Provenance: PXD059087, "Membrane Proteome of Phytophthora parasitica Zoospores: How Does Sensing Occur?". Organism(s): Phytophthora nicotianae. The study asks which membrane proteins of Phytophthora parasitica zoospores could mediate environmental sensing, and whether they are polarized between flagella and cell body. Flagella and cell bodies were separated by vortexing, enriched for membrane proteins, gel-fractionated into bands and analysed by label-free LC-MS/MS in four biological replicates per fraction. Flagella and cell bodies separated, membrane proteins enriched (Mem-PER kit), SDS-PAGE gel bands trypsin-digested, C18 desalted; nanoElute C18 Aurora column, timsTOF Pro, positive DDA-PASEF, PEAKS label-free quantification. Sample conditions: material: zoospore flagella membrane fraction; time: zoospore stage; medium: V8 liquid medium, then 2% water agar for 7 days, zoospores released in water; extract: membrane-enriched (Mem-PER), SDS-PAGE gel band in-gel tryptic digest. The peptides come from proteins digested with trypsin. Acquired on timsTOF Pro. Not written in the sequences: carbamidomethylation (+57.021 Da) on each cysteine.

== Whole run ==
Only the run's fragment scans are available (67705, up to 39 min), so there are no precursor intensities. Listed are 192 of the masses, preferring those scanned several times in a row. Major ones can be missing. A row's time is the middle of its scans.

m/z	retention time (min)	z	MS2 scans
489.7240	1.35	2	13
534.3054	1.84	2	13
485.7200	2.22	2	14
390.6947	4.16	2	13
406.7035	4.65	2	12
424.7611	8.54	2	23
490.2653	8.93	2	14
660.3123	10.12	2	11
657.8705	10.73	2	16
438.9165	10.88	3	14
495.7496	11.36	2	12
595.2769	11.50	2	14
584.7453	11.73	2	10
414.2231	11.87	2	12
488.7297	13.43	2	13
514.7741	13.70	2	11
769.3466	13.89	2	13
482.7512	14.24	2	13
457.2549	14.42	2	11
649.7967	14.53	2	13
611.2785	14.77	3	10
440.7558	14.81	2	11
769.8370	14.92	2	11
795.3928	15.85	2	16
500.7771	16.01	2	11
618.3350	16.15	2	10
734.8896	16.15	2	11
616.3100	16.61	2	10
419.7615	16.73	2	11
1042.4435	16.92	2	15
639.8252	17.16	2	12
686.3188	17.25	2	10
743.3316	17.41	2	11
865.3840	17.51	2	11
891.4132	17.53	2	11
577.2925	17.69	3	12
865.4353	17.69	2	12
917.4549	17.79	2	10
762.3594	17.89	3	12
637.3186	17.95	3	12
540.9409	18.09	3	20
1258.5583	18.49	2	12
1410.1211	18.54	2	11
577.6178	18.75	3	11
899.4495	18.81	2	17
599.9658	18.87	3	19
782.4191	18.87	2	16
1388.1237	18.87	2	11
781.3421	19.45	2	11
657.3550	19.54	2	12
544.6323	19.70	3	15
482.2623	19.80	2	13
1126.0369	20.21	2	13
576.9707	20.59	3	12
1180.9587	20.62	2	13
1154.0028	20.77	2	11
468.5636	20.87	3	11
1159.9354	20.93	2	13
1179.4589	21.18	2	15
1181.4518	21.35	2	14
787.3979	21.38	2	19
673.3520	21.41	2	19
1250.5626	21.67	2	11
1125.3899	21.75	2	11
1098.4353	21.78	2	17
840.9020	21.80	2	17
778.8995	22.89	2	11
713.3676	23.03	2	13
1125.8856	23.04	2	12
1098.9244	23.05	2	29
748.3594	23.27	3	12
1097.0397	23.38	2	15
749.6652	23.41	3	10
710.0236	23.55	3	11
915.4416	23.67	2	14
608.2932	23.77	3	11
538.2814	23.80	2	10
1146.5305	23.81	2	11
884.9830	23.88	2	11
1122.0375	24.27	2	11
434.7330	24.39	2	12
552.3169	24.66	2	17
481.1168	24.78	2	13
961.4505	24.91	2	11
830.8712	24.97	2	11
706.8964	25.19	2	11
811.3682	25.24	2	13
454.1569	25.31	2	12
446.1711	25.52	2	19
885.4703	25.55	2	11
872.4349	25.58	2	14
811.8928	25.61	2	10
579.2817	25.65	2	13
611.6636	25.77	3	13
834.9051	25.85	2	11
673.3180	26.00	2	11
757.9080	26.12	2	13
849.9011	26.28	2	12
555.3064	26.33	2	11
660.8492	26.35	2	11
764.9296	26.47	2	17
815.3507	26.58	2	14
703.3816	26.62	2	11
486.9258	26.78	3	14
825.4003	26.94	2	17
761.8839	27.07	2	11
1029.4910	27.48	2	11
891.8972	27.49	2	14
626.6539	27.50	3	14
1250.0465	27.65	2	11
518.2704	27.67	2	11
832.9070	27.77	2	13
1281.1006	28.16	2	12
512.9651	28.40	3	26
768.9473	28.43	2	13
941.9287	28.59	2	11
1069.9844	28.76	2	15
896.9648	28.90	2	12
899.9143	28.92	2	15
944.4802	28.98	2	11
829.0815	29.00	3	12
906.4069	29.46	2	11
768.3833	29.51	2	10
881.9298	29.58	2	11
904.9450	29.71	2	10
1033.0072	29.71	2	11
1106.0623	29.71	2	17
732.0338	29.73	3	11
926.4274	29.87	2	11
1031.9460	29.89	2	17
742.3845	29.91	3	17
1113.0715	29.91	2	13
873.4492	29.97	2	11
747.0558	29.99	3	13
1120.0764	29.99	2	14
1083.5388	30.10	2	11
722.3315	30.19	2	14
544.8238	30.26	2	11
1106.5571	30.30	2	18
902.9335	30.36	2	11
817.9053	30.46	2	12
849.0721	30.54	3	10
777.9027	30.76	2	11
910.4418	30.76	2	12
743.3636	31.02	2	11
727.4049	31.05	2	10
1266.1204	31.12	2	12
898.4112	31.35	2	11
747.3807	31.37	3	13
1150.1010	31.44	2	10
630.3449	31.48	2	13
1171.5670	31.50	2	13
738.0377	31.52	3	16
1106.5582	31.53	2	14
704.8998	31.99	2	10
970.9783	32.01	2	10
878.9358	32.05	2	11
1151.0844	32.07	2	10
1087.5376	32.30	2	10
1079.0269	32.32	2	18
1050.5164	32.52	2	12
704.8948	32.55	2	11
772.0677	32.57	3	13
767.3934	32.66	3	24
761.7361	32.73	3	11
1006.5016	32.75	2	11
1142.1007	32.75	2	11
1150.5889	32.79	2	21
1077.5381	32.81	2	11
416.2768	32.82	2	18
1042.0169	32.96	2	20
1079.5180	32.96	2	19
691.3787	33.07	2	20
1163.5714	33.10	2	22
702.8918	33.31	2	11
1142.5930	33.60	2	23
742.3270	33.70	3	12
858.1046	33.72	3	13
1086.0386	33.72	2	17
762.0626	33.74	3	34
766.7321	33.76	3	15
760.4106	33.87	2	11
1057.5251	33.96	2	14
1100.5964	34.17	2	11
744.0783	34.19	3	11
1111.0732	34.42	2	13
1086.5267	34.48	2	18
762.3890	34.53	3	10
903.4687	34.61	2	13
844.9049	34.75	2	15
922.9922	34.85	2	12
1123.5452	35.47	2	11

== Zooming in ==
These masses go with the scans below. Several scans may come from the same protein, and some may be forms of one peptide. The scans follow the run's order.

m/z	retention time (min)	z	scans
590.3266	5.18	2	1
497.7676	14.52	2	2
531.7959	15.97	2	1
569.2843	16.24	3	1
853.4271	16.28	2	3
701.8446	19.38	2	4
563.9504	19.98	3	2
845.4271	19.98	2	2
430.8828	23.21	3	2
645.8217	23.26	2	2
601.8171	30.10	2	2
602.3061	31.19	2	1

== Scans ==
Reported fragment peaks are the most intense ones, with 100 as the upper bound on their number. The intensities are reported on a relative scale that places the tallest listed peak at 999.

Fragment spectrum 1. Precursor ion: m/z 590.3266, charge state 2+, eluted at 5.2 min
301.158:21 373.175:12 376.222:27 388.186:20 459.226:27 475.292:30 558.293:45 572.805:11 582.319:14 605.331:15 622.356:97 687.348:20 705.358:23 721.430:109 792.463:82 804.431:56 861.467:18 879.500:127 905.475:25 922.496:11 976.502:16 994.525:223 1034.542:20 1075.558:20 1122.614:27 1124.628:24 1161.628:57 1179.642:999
ID: GKDSAVFVTQK
Confidence: 99%
From: Proteasome subunit alpha type (L914_09611, W2IXJ2)
Fragment annotation:
301.158	b3
373.175	int DSAV
376.222	y3
388.186	b4
459.226	b5
475.292	y4
558.293	b6
605.331	y5-NH3
622.356	y5
687.348	b7-H2O
705.358	b7
721.430	y6
792.463	y7
804.431	b8
879.500	y8
905.475	b9
976.502	y9-H2O
994.525	y9
1122.614	y10
1179.642	parent

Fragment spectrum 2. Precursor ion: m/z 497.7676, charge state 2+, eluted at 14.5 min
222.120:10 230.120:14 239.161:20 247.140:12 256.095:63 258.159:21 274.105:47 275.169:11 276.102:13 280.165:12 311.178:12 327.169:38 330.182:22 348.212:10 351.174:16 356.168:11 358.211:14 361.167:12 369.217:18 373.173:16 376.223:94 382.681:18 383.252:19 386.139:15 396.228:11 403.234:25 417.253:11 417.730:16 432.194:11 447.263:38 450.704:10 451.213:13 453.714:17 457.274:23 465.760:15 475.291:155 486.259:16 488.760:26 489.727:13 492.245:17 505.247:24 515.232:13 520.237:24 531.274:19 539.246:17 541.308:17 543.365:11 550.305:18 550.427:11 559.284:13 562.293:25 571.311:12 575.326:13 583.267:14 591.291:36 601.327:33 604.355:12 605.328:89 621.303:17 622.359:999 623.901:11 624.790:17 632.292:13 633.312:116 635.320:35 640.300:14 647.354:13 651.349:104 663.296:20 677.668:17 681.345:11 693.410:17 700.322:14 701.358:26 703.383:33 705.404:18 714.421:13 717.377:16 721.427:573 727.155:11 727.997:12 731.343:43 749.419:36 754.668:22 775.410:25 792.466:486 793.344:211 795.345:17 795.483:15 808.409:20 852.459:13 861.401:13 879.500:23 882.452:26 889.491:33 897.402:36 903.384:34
Relative to scan 1, this peptide measures about 185.12 Da lighter. The peaks in common include scan 1's y3, y4, y5, y6, y7 and y8. Shifted by that mass: that scan's b5 to 274.105 (b3 here), b6 to 373.173 (b4 here), b7 to 520.237 (b5 here).
ID: DSAVFVTQK
Confidence: 99%
From: Proteasome subunit alpha type (L914_09611, W2IXJ2)
Fragment annotation:
256.095	b3-H2O
274.105	b3
275.169	y2
358.211	y3-H2O
373.173	b4
376.223	y3
417.253	int AVFV
447.263	int VFVT
457.274	y4-H2O
475.291	y4
488.760	parent-H2O^2
492.245	a5
520.237	b5
604.355	y5-H2O
605.328	y5-NH3
622.359	y5
721.427	y6
792.466	y7
879.500	y8

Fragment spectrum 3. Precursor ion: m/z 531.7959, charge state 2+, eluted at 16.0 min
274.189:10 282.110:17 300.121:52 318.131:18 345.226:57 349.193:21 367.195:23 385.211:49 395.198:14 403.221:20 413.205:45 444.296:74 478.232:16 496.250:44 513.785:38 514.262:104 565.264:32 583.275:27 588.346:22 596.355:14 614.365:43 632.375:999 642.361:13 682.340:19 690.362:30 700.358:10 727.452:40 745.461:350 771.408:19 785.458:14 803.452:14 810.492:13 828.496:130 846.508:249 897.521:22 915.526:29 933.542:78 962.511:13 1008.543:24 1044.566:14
ID: ESTLTSVAVR
Confidence: 99%
From: Proteasome subunit alpha type (L914_09611, W2IXJ2)
Fragment annotation:
274.189	y2
300.121	b3-H2O
318.131	b3
345.226	y3
403.221	int STLT
413.205	b4-H2O
444.296	y4
614.365	y6-H2O
632.375	y6
700.358	b7-H2O
727.452	y7-H2O
745.461	y7
828.496	y8-H2O
846.508	y8
915.526	y9-H2O
933.542	y9

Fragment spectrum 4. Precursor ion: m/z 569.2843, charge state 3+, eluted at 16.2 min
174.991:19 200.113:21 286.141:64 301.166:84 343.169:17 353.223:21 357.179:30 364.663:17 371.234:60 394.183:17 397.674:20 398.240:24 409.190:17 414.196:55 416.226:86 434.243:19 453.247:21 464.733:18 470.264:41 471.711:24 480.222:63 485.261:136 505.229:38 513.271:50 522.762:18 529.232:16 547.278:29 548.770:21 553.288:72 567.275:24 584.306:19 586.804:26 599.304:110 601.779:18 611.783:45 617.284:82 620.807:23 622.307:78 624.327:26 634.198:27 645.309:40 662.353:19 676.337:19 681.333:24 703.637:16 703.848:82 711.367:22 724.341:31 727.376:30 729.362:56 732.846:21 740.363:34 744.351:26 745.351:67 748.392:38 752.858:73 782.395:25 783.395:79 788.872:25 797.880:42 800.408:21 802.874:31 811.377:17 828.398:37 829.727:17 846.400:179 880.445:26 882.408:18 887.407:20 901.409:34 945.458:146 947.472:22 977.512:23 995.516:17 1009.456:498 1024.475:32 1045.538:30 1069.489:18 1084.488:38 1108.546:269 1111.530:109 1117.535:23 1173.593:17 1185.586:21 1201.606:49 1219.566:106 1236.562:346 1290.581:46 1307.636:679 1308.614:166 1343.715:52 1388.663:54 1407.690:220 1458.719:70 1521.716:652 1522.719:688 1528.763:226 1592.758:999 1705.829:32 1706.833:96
ID: IADVAQVYTQHASM[Oxidation]R
Confidence: 99%
From: Proteasome subunit alpha type (L914_09611, W2IXJ2)
Fragment annotation:
286.141	int ADV
357.179	int ADVA
364.663	y6-NH3^2
398.240	int VAQV
409.190	y3
416.226	y4-CH4SO
470.264	b5
480.222	y4
505.229	y8^2
553.288	y5-CH4SO
617.284	y5
645.309	y11-H2O^2
703.848	y12^2
745.351	y6
752.858	y13-NH3^2
782.395	y7-CH4SO
846.400	y7
945.458	y8-CH4SO
1009.456	y8
1219.566	y10-NH3
1236.562	y10
1290.581	y11-NH3
1307.636	y11
1388.663	y12-H2O
1521.716	y13
1522.719	y13 13C
1528.763	y14-CH4SO
1592.758	y14
1705.829	parent

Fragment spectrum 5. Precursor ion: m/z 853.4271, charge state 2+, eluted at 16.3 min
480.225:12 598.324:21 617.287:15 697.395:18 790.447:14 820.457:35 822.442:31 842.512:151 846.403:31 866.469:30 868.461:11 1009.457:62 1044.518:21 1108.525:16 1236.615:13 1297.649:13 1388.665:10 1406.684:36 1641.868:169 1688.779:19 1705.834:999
Same neutral mass as scan 4, at another charge and at about the same time. The peaks in common include scan 4's y4, y5, y7 and y8.
ID: IADVAQVYTQHASM[Oxidation]R
Confidence: 90%
From: Proteasome subunit alpha type (L914_09611, W2IXJ2)
Fragment annotation:
480.225	y4
598.324	b6
617.287	y5
697.395	b7
846.403	y7
1009.457	y8
1108.525	y9
1297.649	b12
1388.665	y12-H2O
1406.684	y12
1705.834	parent

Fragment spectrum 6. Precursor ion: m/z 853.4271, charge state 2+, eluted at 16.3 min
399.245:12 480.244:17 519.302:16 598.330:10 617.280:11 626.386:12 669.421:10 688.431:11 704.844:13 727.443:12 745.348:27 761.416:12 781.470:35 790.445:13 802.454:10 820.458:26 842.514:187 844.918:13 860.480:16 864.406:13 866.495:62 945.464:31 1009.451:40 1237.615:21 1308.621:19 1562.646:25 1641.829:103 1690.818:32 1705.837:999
The same precursor as scan 5 and at about the same time. Recurring here: scan 5's b6, y5 and y8.
ID: IADVAQVYTQHASM[Oxidation]R
Confidence: 90%
From: Proteasome subunit alpha type (L914_09611, W2IXJ2)
Fragment annotation:
598.330	b6
617.280	y5
745.348	y6
844.918	parent-NH3^2
1009.451	y8
1705.837	parent

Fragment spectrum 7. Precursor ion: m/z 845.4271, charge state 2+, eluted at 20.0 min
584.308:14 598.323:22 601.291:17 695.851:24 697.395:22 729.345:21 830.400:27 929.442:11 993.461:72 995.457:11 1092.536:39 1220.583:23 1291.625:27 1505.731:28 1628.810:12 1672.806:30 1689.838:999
Relative to scan 4, the neutral mass is about 15.99 Da lighter. Moved by the same mass: that scan's y5 to 601.291, y6 to 729.345, y7 to 830.400, y8 to 993.461, y10 to 1220.583.
ID: IADVAQVYTQHASMR
Confidence: 99%
From: Proteasome subunit alpha type (L914_09611, W2IXJ2)
Fragment annotation:
598.323	b6
601.291	y5
695.851	y12^2
697.395	b7
729.345	y6
830.400	y7
993.461	y8
1092.536	y9
1220.583	y10
1291.625	y11
1505.731	y13
1689.838	parent

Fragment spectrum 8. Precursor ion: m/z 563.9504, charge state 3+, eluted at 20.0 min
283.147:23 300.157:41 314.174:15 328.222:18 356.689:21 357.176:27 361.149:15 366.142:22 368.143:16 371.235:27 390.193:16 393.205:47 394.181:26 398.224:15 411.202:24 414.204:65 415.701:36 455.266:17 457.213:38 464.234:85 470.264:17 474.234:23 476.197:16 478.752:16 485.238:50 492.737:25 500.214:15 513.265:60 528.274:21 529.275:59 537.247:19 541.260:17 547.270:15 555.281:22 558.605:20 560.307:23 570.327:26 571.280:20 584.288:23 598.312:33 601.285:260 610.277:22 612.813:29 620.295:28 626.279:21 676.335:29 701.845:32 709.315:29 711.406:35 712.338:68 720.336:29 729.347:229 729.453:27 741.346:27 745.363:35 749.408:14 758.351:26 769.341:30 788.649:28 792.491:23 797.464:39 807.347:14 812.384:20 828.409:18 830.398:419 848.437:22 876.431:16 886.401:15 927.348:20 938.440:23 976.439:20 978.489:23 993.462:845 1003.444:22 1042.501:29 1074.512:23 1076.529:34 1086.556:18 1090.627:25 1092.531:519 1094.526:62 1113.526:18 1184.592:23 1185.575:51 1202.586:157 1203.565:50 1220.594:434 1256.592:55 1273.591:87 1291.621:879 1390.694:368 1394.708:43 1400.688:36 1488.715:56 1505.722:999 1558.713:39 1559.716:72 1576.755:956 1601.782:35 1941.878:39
Same neutral mass as scan 7, at another charge and at about the same time. The peaks in common include scan 7's y5, y6, y7, y8, y9, y10, y11 and y13.
ID: IADVAQVYTQHASMR
Confidence: 99%
From: Proteasome subunit alpha type (L914_09611, W2IXJ2)
Fragment annotation:
300.157	b3
357.176	int ADVA
415.701	y7^2
464.234	y4
470.264	b5
570.327	a6
598.312	b6
601.285	y5
729.347	y6
812.384	y7-H2O
830.398	y7
976.439	y8-NH3
993.462	y8
1074.512	y9-H2O
1092.531	y9
1202.586	y10-H2O
1203.565	y10-NH3
1220.594	y10
1291.621	y11
1390.694	y12
1488.715	y13-NH3
1505.722	y13
1559.716	y14-NH3
1576.755	y14

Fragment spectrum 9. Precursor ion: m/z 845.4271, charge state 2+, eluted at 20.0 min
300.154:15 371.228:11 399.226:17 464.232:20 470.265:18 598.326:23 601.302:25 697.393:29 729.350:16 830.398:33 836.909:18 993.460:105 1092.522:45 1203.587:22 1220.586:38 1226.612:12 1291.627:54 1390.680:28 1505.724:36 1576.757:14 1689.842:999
Same precursor as scan 7 and at about the same time. Recurring here: scan 7's b7, y6, y7, y8, y9, y10, y11 and y13.
ID: IADVAQVYTQHASMR
Confidence: 99%
From: Proteasome subunit alpha type (L914_09611, W2IXJ2)
Fragment annotation:
300.154	b3
371.228	a4
399.226	b4
464.232	y4
470.265	b5
598.326	b6
697.393	b7
729.350	y6
830.398	y7
836.909	parent-NH3^2
993.460	y8
1092.522	y9
1220.586	y10
1226.612	b11
1291.627	y11
1390.680	y12
1505.724	y13
1576.757	y14
1689.842	parent

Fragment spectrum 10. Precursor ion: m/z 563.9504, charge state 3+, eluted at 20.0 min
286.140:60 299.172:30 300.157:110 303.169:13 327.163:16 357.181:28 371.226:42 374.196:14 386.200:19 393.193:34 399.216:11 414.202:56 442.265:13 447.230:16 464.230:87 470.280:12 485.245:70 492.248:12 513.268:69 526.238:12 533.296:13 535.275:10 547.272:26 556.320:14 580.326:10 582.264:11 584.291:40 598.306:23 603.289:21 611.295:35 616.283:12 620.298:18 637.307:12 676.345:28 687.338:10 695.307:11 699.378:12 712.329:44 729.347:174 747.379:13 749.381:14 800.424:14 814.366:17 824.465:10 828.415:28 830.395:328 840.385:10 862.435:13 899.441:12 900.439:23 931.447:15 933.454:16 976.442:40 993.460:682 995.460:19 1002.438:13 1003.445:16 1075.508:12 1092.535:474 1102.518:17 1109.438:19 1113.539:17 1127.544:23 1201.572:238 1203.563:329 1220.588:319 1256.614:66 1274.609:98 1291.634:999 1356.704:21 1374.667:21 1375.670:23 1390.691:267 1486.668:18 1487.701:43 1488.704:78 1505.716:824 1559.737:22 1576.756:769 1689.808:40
Same precursor as scan 8 and at about the same time. Shared peaks include that scan's y7, y8, y9, y10, y11, y12, y13 and y14.
ID: IADVAQVYTQHASMR
Confidence: 99%
From: Proteasome subunit alpha type (L914_09611, W2IXJ2)
Fragment annotation:
286.140	int ADV
299.172	int VAQ
300.157	b3
357.181	int ADVA
393.193	y3
414.202	int DVAQ
464.230	y4
492.248	int QVYT
637.307	y11-H2O^2
687.338	y12-NH3^2
712.329	y6-NH3
729.347	y6
830.395	y7
976.442	y8-NH3
993.460	y8
1075.508	y9-NH3
1092.535	y9
1203.563	y10-NH3
1220.588	y10
1274.609	y11-NH3
1291.634	y11
1390.691	y12
1487.701	y13-H2O
1488.704	y13-NH3
1505.716	y13
1559.737	y14-NH3
1576.756	y14

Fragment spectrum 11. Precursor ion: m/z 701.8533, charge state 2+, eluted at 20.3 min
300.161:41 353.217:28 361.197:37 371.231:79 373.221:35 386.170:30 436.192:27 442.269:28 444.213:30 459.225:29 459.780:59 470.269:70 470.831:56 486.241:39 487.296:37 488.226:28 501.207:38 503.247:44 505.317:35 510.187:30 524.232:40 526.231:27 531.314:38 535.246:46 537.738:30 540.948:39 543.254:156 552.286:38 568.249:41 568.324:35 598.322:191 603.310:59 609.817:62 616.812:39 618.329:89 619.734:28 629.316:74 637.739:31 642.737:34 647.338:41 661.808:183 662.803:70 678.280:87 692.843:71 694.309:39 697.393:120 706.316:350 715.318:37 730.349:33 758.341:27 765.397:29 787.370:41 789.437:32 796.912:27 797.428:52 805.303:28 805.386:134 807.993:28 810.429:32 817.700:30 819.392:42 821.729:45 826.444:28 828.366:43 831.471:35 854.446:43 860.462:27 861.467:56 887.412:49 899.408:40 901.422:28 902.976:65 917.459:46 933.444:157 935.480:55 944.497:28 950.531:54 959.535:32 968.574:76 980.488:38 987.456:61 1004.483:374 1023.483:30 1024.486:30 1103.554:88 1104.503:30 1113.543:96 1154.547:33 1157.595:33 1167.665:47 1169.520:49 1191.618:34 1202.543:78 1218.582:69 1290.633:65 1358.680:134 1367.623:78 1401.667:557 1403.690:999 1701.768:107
Relative to scan 8, this peptide measures about 287.14 Da lighter. The peaks in common include that scan's b3, b5 and b6. Moved by the same mass: that scan's y7 to 543.254 (y5 here), y8 to 706.316 (y6 here), y9 to 805.386 (y7 here), y10 to 933.444 (y8 here), y11 to 1004.483 (y9 here).
ID: IADVAQVYTQHAS
Confidence: 99%
From: Proteasome subunit alpha type (L914_09611, W2IXJ2)
Fragment annotation:
300.161	b3
442.269	a5
470.269	b5
526.231	y5-NH3
543.254	y5
552.286	y10^2
598.322	b6
692.843	parent-H2O^2
697.393	b7
706.316	y6
787.370	y7-H2O
805.386	y7
860.462	b8
933.444	y8
987.456	y9-NH3
1004.483	y9
1103.554	y10
1218.582	y11

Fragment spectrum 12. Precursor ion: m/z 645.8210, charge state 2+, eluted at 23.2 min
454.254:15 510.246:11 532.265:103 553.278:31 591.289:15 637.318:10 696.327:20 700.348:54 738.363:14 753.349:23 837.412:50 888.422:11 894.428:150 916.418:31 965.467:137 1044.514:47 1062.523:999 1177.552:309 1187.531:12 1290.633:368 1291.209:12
ID: IDPAGHFWGYK
Confidence: 99%
From: Proteasome subunit alpha type (L914_09611, W2IXJ2)
Fragment annotation:
510.246	int PAGHF
553.278	y4
591.289	b6
696.327	int PAGHFW
700.348	y5
738.363	b7
837.412	y6
894.428	y7
965.467	y8
1062.523	y9
1177.552	y10
1290.633	parent

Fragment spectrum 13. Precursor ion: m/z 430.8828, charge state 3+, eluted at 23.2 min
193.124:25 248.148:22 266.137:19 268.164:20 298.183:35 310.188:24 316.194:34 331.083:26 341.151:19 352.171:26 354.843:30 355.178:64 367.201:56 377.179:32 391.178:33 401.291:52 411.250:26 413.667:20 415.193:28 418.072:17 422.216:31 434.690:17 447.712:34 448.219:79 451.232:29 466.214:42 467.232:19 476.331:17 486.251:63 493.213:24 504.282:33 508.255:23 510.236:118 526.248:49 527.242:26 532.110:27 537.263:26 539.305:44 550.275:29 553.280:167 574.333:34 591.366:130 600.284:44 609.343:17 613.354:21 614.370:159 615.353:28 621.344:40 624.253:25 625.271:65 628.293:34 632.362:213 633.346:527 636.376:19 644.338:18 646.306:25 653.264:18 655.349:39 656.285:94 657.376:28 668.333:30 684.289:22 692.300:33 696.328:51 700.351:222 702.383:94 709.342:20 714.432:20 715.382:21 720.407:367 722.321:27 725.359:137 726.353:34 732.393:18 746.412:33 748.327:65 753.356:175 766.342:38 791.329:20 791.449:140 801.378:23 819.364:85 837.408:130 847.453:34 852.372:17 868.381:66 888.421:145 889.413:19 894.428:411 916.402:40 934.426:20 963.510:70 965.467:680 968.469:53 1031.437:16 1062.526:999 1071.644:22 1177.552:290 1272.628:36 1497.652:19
The same neutral mass as scan 12, at another charge and at about the same time. Recurring here: scan 12's y4, y5, y6, y7, y8, y9 and y10.
ID: IDPAGHFWGYK
Confidence: 99%
From: Proteasome subunit alpha type (L914_09611, W2IXJ2)
Fragment annotation:
298.183	a3
354.843	y9^3
367.201	y3
391.178	int FWG
447.712	y7^2
553.280	y4
696.328	int PAGHFW
700.351	y5
837.408	y6
894.428	y7
965.467	y8
1062.526	y9
1177.552	y10

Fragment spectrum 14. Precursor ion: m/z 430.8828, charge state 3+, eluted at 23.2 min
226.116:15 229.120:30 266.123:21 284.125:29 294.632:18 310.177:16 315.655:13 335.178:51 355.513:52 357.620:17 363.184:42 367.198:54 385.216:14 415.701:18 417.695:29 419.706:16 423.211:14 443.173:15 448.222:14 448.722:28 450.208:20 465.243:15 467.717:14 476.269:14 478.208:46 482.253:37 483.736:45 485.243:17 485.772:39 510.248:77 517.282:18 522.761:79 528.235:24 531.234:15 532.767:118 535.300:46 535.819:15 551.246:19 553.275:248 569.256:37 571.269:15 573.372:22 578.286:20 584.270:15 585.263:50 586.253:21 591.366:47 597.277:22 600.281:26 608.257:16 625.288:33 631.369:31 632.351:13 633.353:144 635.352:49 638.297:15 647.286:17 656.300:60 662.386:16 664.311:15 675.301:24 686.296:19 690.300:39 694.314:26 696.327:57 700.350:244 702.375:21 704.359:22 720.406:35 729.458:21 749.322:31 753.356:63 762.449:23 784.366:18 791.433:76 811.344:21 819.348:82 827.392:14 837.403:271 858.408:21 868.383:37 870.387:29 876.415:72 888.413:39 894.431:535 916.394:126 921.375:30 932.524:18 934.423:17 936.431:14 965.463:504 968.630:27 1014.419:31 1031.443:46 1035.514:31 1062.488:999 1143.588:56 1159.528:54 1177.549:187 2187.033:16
The same precursor as scan 13 and at about the same time. The peaks in common include scan 13's y3, y4, y5, y6, y7, y8 and y10.
ID: IDPAGHFWGYK
Confidence: 99%
From: Proteasome subunit alpha type (L914_09611, W2IXJ2)
Fragment annotation:
229.120	b2
266.123	int AGH
284.125	int DPA
310.177	y2
367.198	y3
510.248	int PAGHF
528.235	int GHFW
553.275	y4
696.327	int PAGHFW
700.350	y5
837.403	y6
894.431	y7
965.463	y8
1159.528	y10-H2O
1177.549	y10

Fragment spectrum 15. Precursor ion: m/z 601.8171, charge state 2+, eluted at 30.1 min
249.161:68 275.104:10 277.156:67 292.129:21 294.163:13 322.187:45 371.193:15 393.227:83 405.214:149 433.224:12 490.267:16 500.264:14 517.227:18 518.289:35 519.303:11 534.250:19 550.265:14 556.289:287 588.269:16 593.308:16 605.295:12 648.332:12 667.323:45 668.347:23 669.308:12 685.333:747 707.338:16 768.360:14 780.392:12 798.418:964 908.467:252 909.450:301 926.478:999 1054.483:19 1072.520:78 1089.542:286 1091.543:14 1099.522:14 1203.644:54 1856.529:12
ID: LYQIEYAFR
Confidence: 99%
From: Proteasome subunit alpha type (L914_09611, W2IXJ2)
Fragment annotation:
249.161	a2
277.156	b2
292.129	int YQ
322.187	y2
371.193	int QIE
393.227	y3
405.214	b3
556.289	y4
593.308	parent-NH3^2
667.323	y5-H2O
685.333	y5
798.418	y6
908.467	y7-H2O
909.450	y7-NH3
926.478	y7
1072.520	y8-NH3
1089.542	y8

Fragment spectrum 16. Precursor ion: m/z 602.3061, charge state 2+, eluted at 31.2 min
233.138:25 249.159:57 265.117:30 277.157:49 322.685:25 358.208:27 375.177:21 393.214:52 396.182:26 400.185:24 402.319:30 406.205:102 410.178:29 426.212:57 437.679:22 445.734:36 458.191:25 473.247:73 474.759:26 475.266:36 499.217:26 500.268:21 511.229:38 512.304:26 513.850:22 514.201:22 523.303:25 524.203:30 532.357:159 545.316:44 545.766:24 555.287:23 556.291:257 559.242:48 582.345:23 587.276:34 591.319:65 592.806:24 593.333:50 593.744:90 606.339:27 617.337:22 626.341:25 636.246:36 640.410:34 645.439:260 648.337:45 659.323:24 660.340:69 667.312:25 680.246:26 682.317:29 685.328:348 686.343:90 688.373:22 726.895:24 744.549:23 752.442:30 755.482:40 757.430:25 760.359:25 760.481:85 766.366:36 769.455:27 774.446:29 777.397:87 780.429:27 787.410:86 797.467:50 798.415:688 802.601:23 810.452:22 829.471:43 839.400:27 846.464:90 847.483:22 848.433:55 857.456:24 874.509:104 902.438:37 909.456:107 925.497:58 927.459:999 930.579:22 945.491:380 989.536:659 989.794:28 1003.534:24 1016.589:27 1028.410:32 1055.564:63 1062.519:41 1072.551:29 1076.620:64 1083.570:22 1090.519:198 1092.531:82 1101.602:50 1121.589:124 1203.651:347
Against scan 15, the neutral mass is about 0.98 Da heavier. The peaks in common include scan 15's b2, y4, y5 and y6. Moved by the same mass: that scan's y7 to 927.459, y8 to 1090.519.
ID: LYQ[Deamidated]IEYAFR
Confidence: 98%
From: Proteasome subunit alpha type (L914_09611, W2IXJ2)
Fragment annotation:
249.159	a2
277.157	b2
406.205	b3
545.766	y8^2
556.291	y4
667.312	y5-H2O
685.328	y5
798.415	y6
909.456	y7-H2O
927.459	y7
1090.519	y8

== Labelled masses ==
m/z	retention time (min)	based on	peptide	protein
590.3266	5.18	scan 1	GKDSAVFVTQK	Proteasome subunit alpha type (W2IXJ2)
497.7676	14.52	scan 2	DSAVFVTQK	Proteasome subunit alpha type (W2IXJ2)
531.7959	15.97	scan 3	ESTLTSVAVR	Proteasome subunit alpha type (W2IXJ2)
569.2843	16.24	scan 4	IADVAQVYTQHASM[Oxidation]R	Proteasome subunit alpha type (W2IXJ2)
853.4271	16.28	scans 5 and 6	IADVAQVYTQHASM[Oxidation]R	Proteasome subunit alpha type (W2IXJ2)
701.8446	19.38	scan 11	IADVAQVYTQHAS	Proteasome subunit alpha type (W2IXJ2)
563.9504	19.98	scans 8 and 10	IADVAQVYTQHASMR	Proteasome subunit alpha type (W2IXJ2)
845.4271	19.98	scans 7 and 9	IADVAQVYTQHASMR	Proteasome subunit alpha type (W2IXJ2)
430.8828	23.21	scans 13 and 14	IDPAGHFWGYK	Proteasome subunit alpha type (W2IXJ2)
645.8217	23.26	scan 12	IDPAGHFWGYK	Proteasome subunit alpha type (W2IXJ2)
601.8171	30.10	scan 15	LYQIEYAFR	Proteasome subunit alpha type (W2IXJ2)
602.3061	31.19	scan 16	LYQ[Deamidated]IEYAFR	Proteasome subunit alpha type (W2IXJ2)

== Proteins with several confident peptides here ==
- Scans 1, 2, 3, 4, 5, 6, 7, 8, 9, 10, 11, 12, 13, 14, 15 and 16: 7 peptides of Proteasome subunit alpha type (L914_09611, W2IXJ2). These scans cover residues 19-27, 31-51, 115-129 and 151-161 of its 242 residues.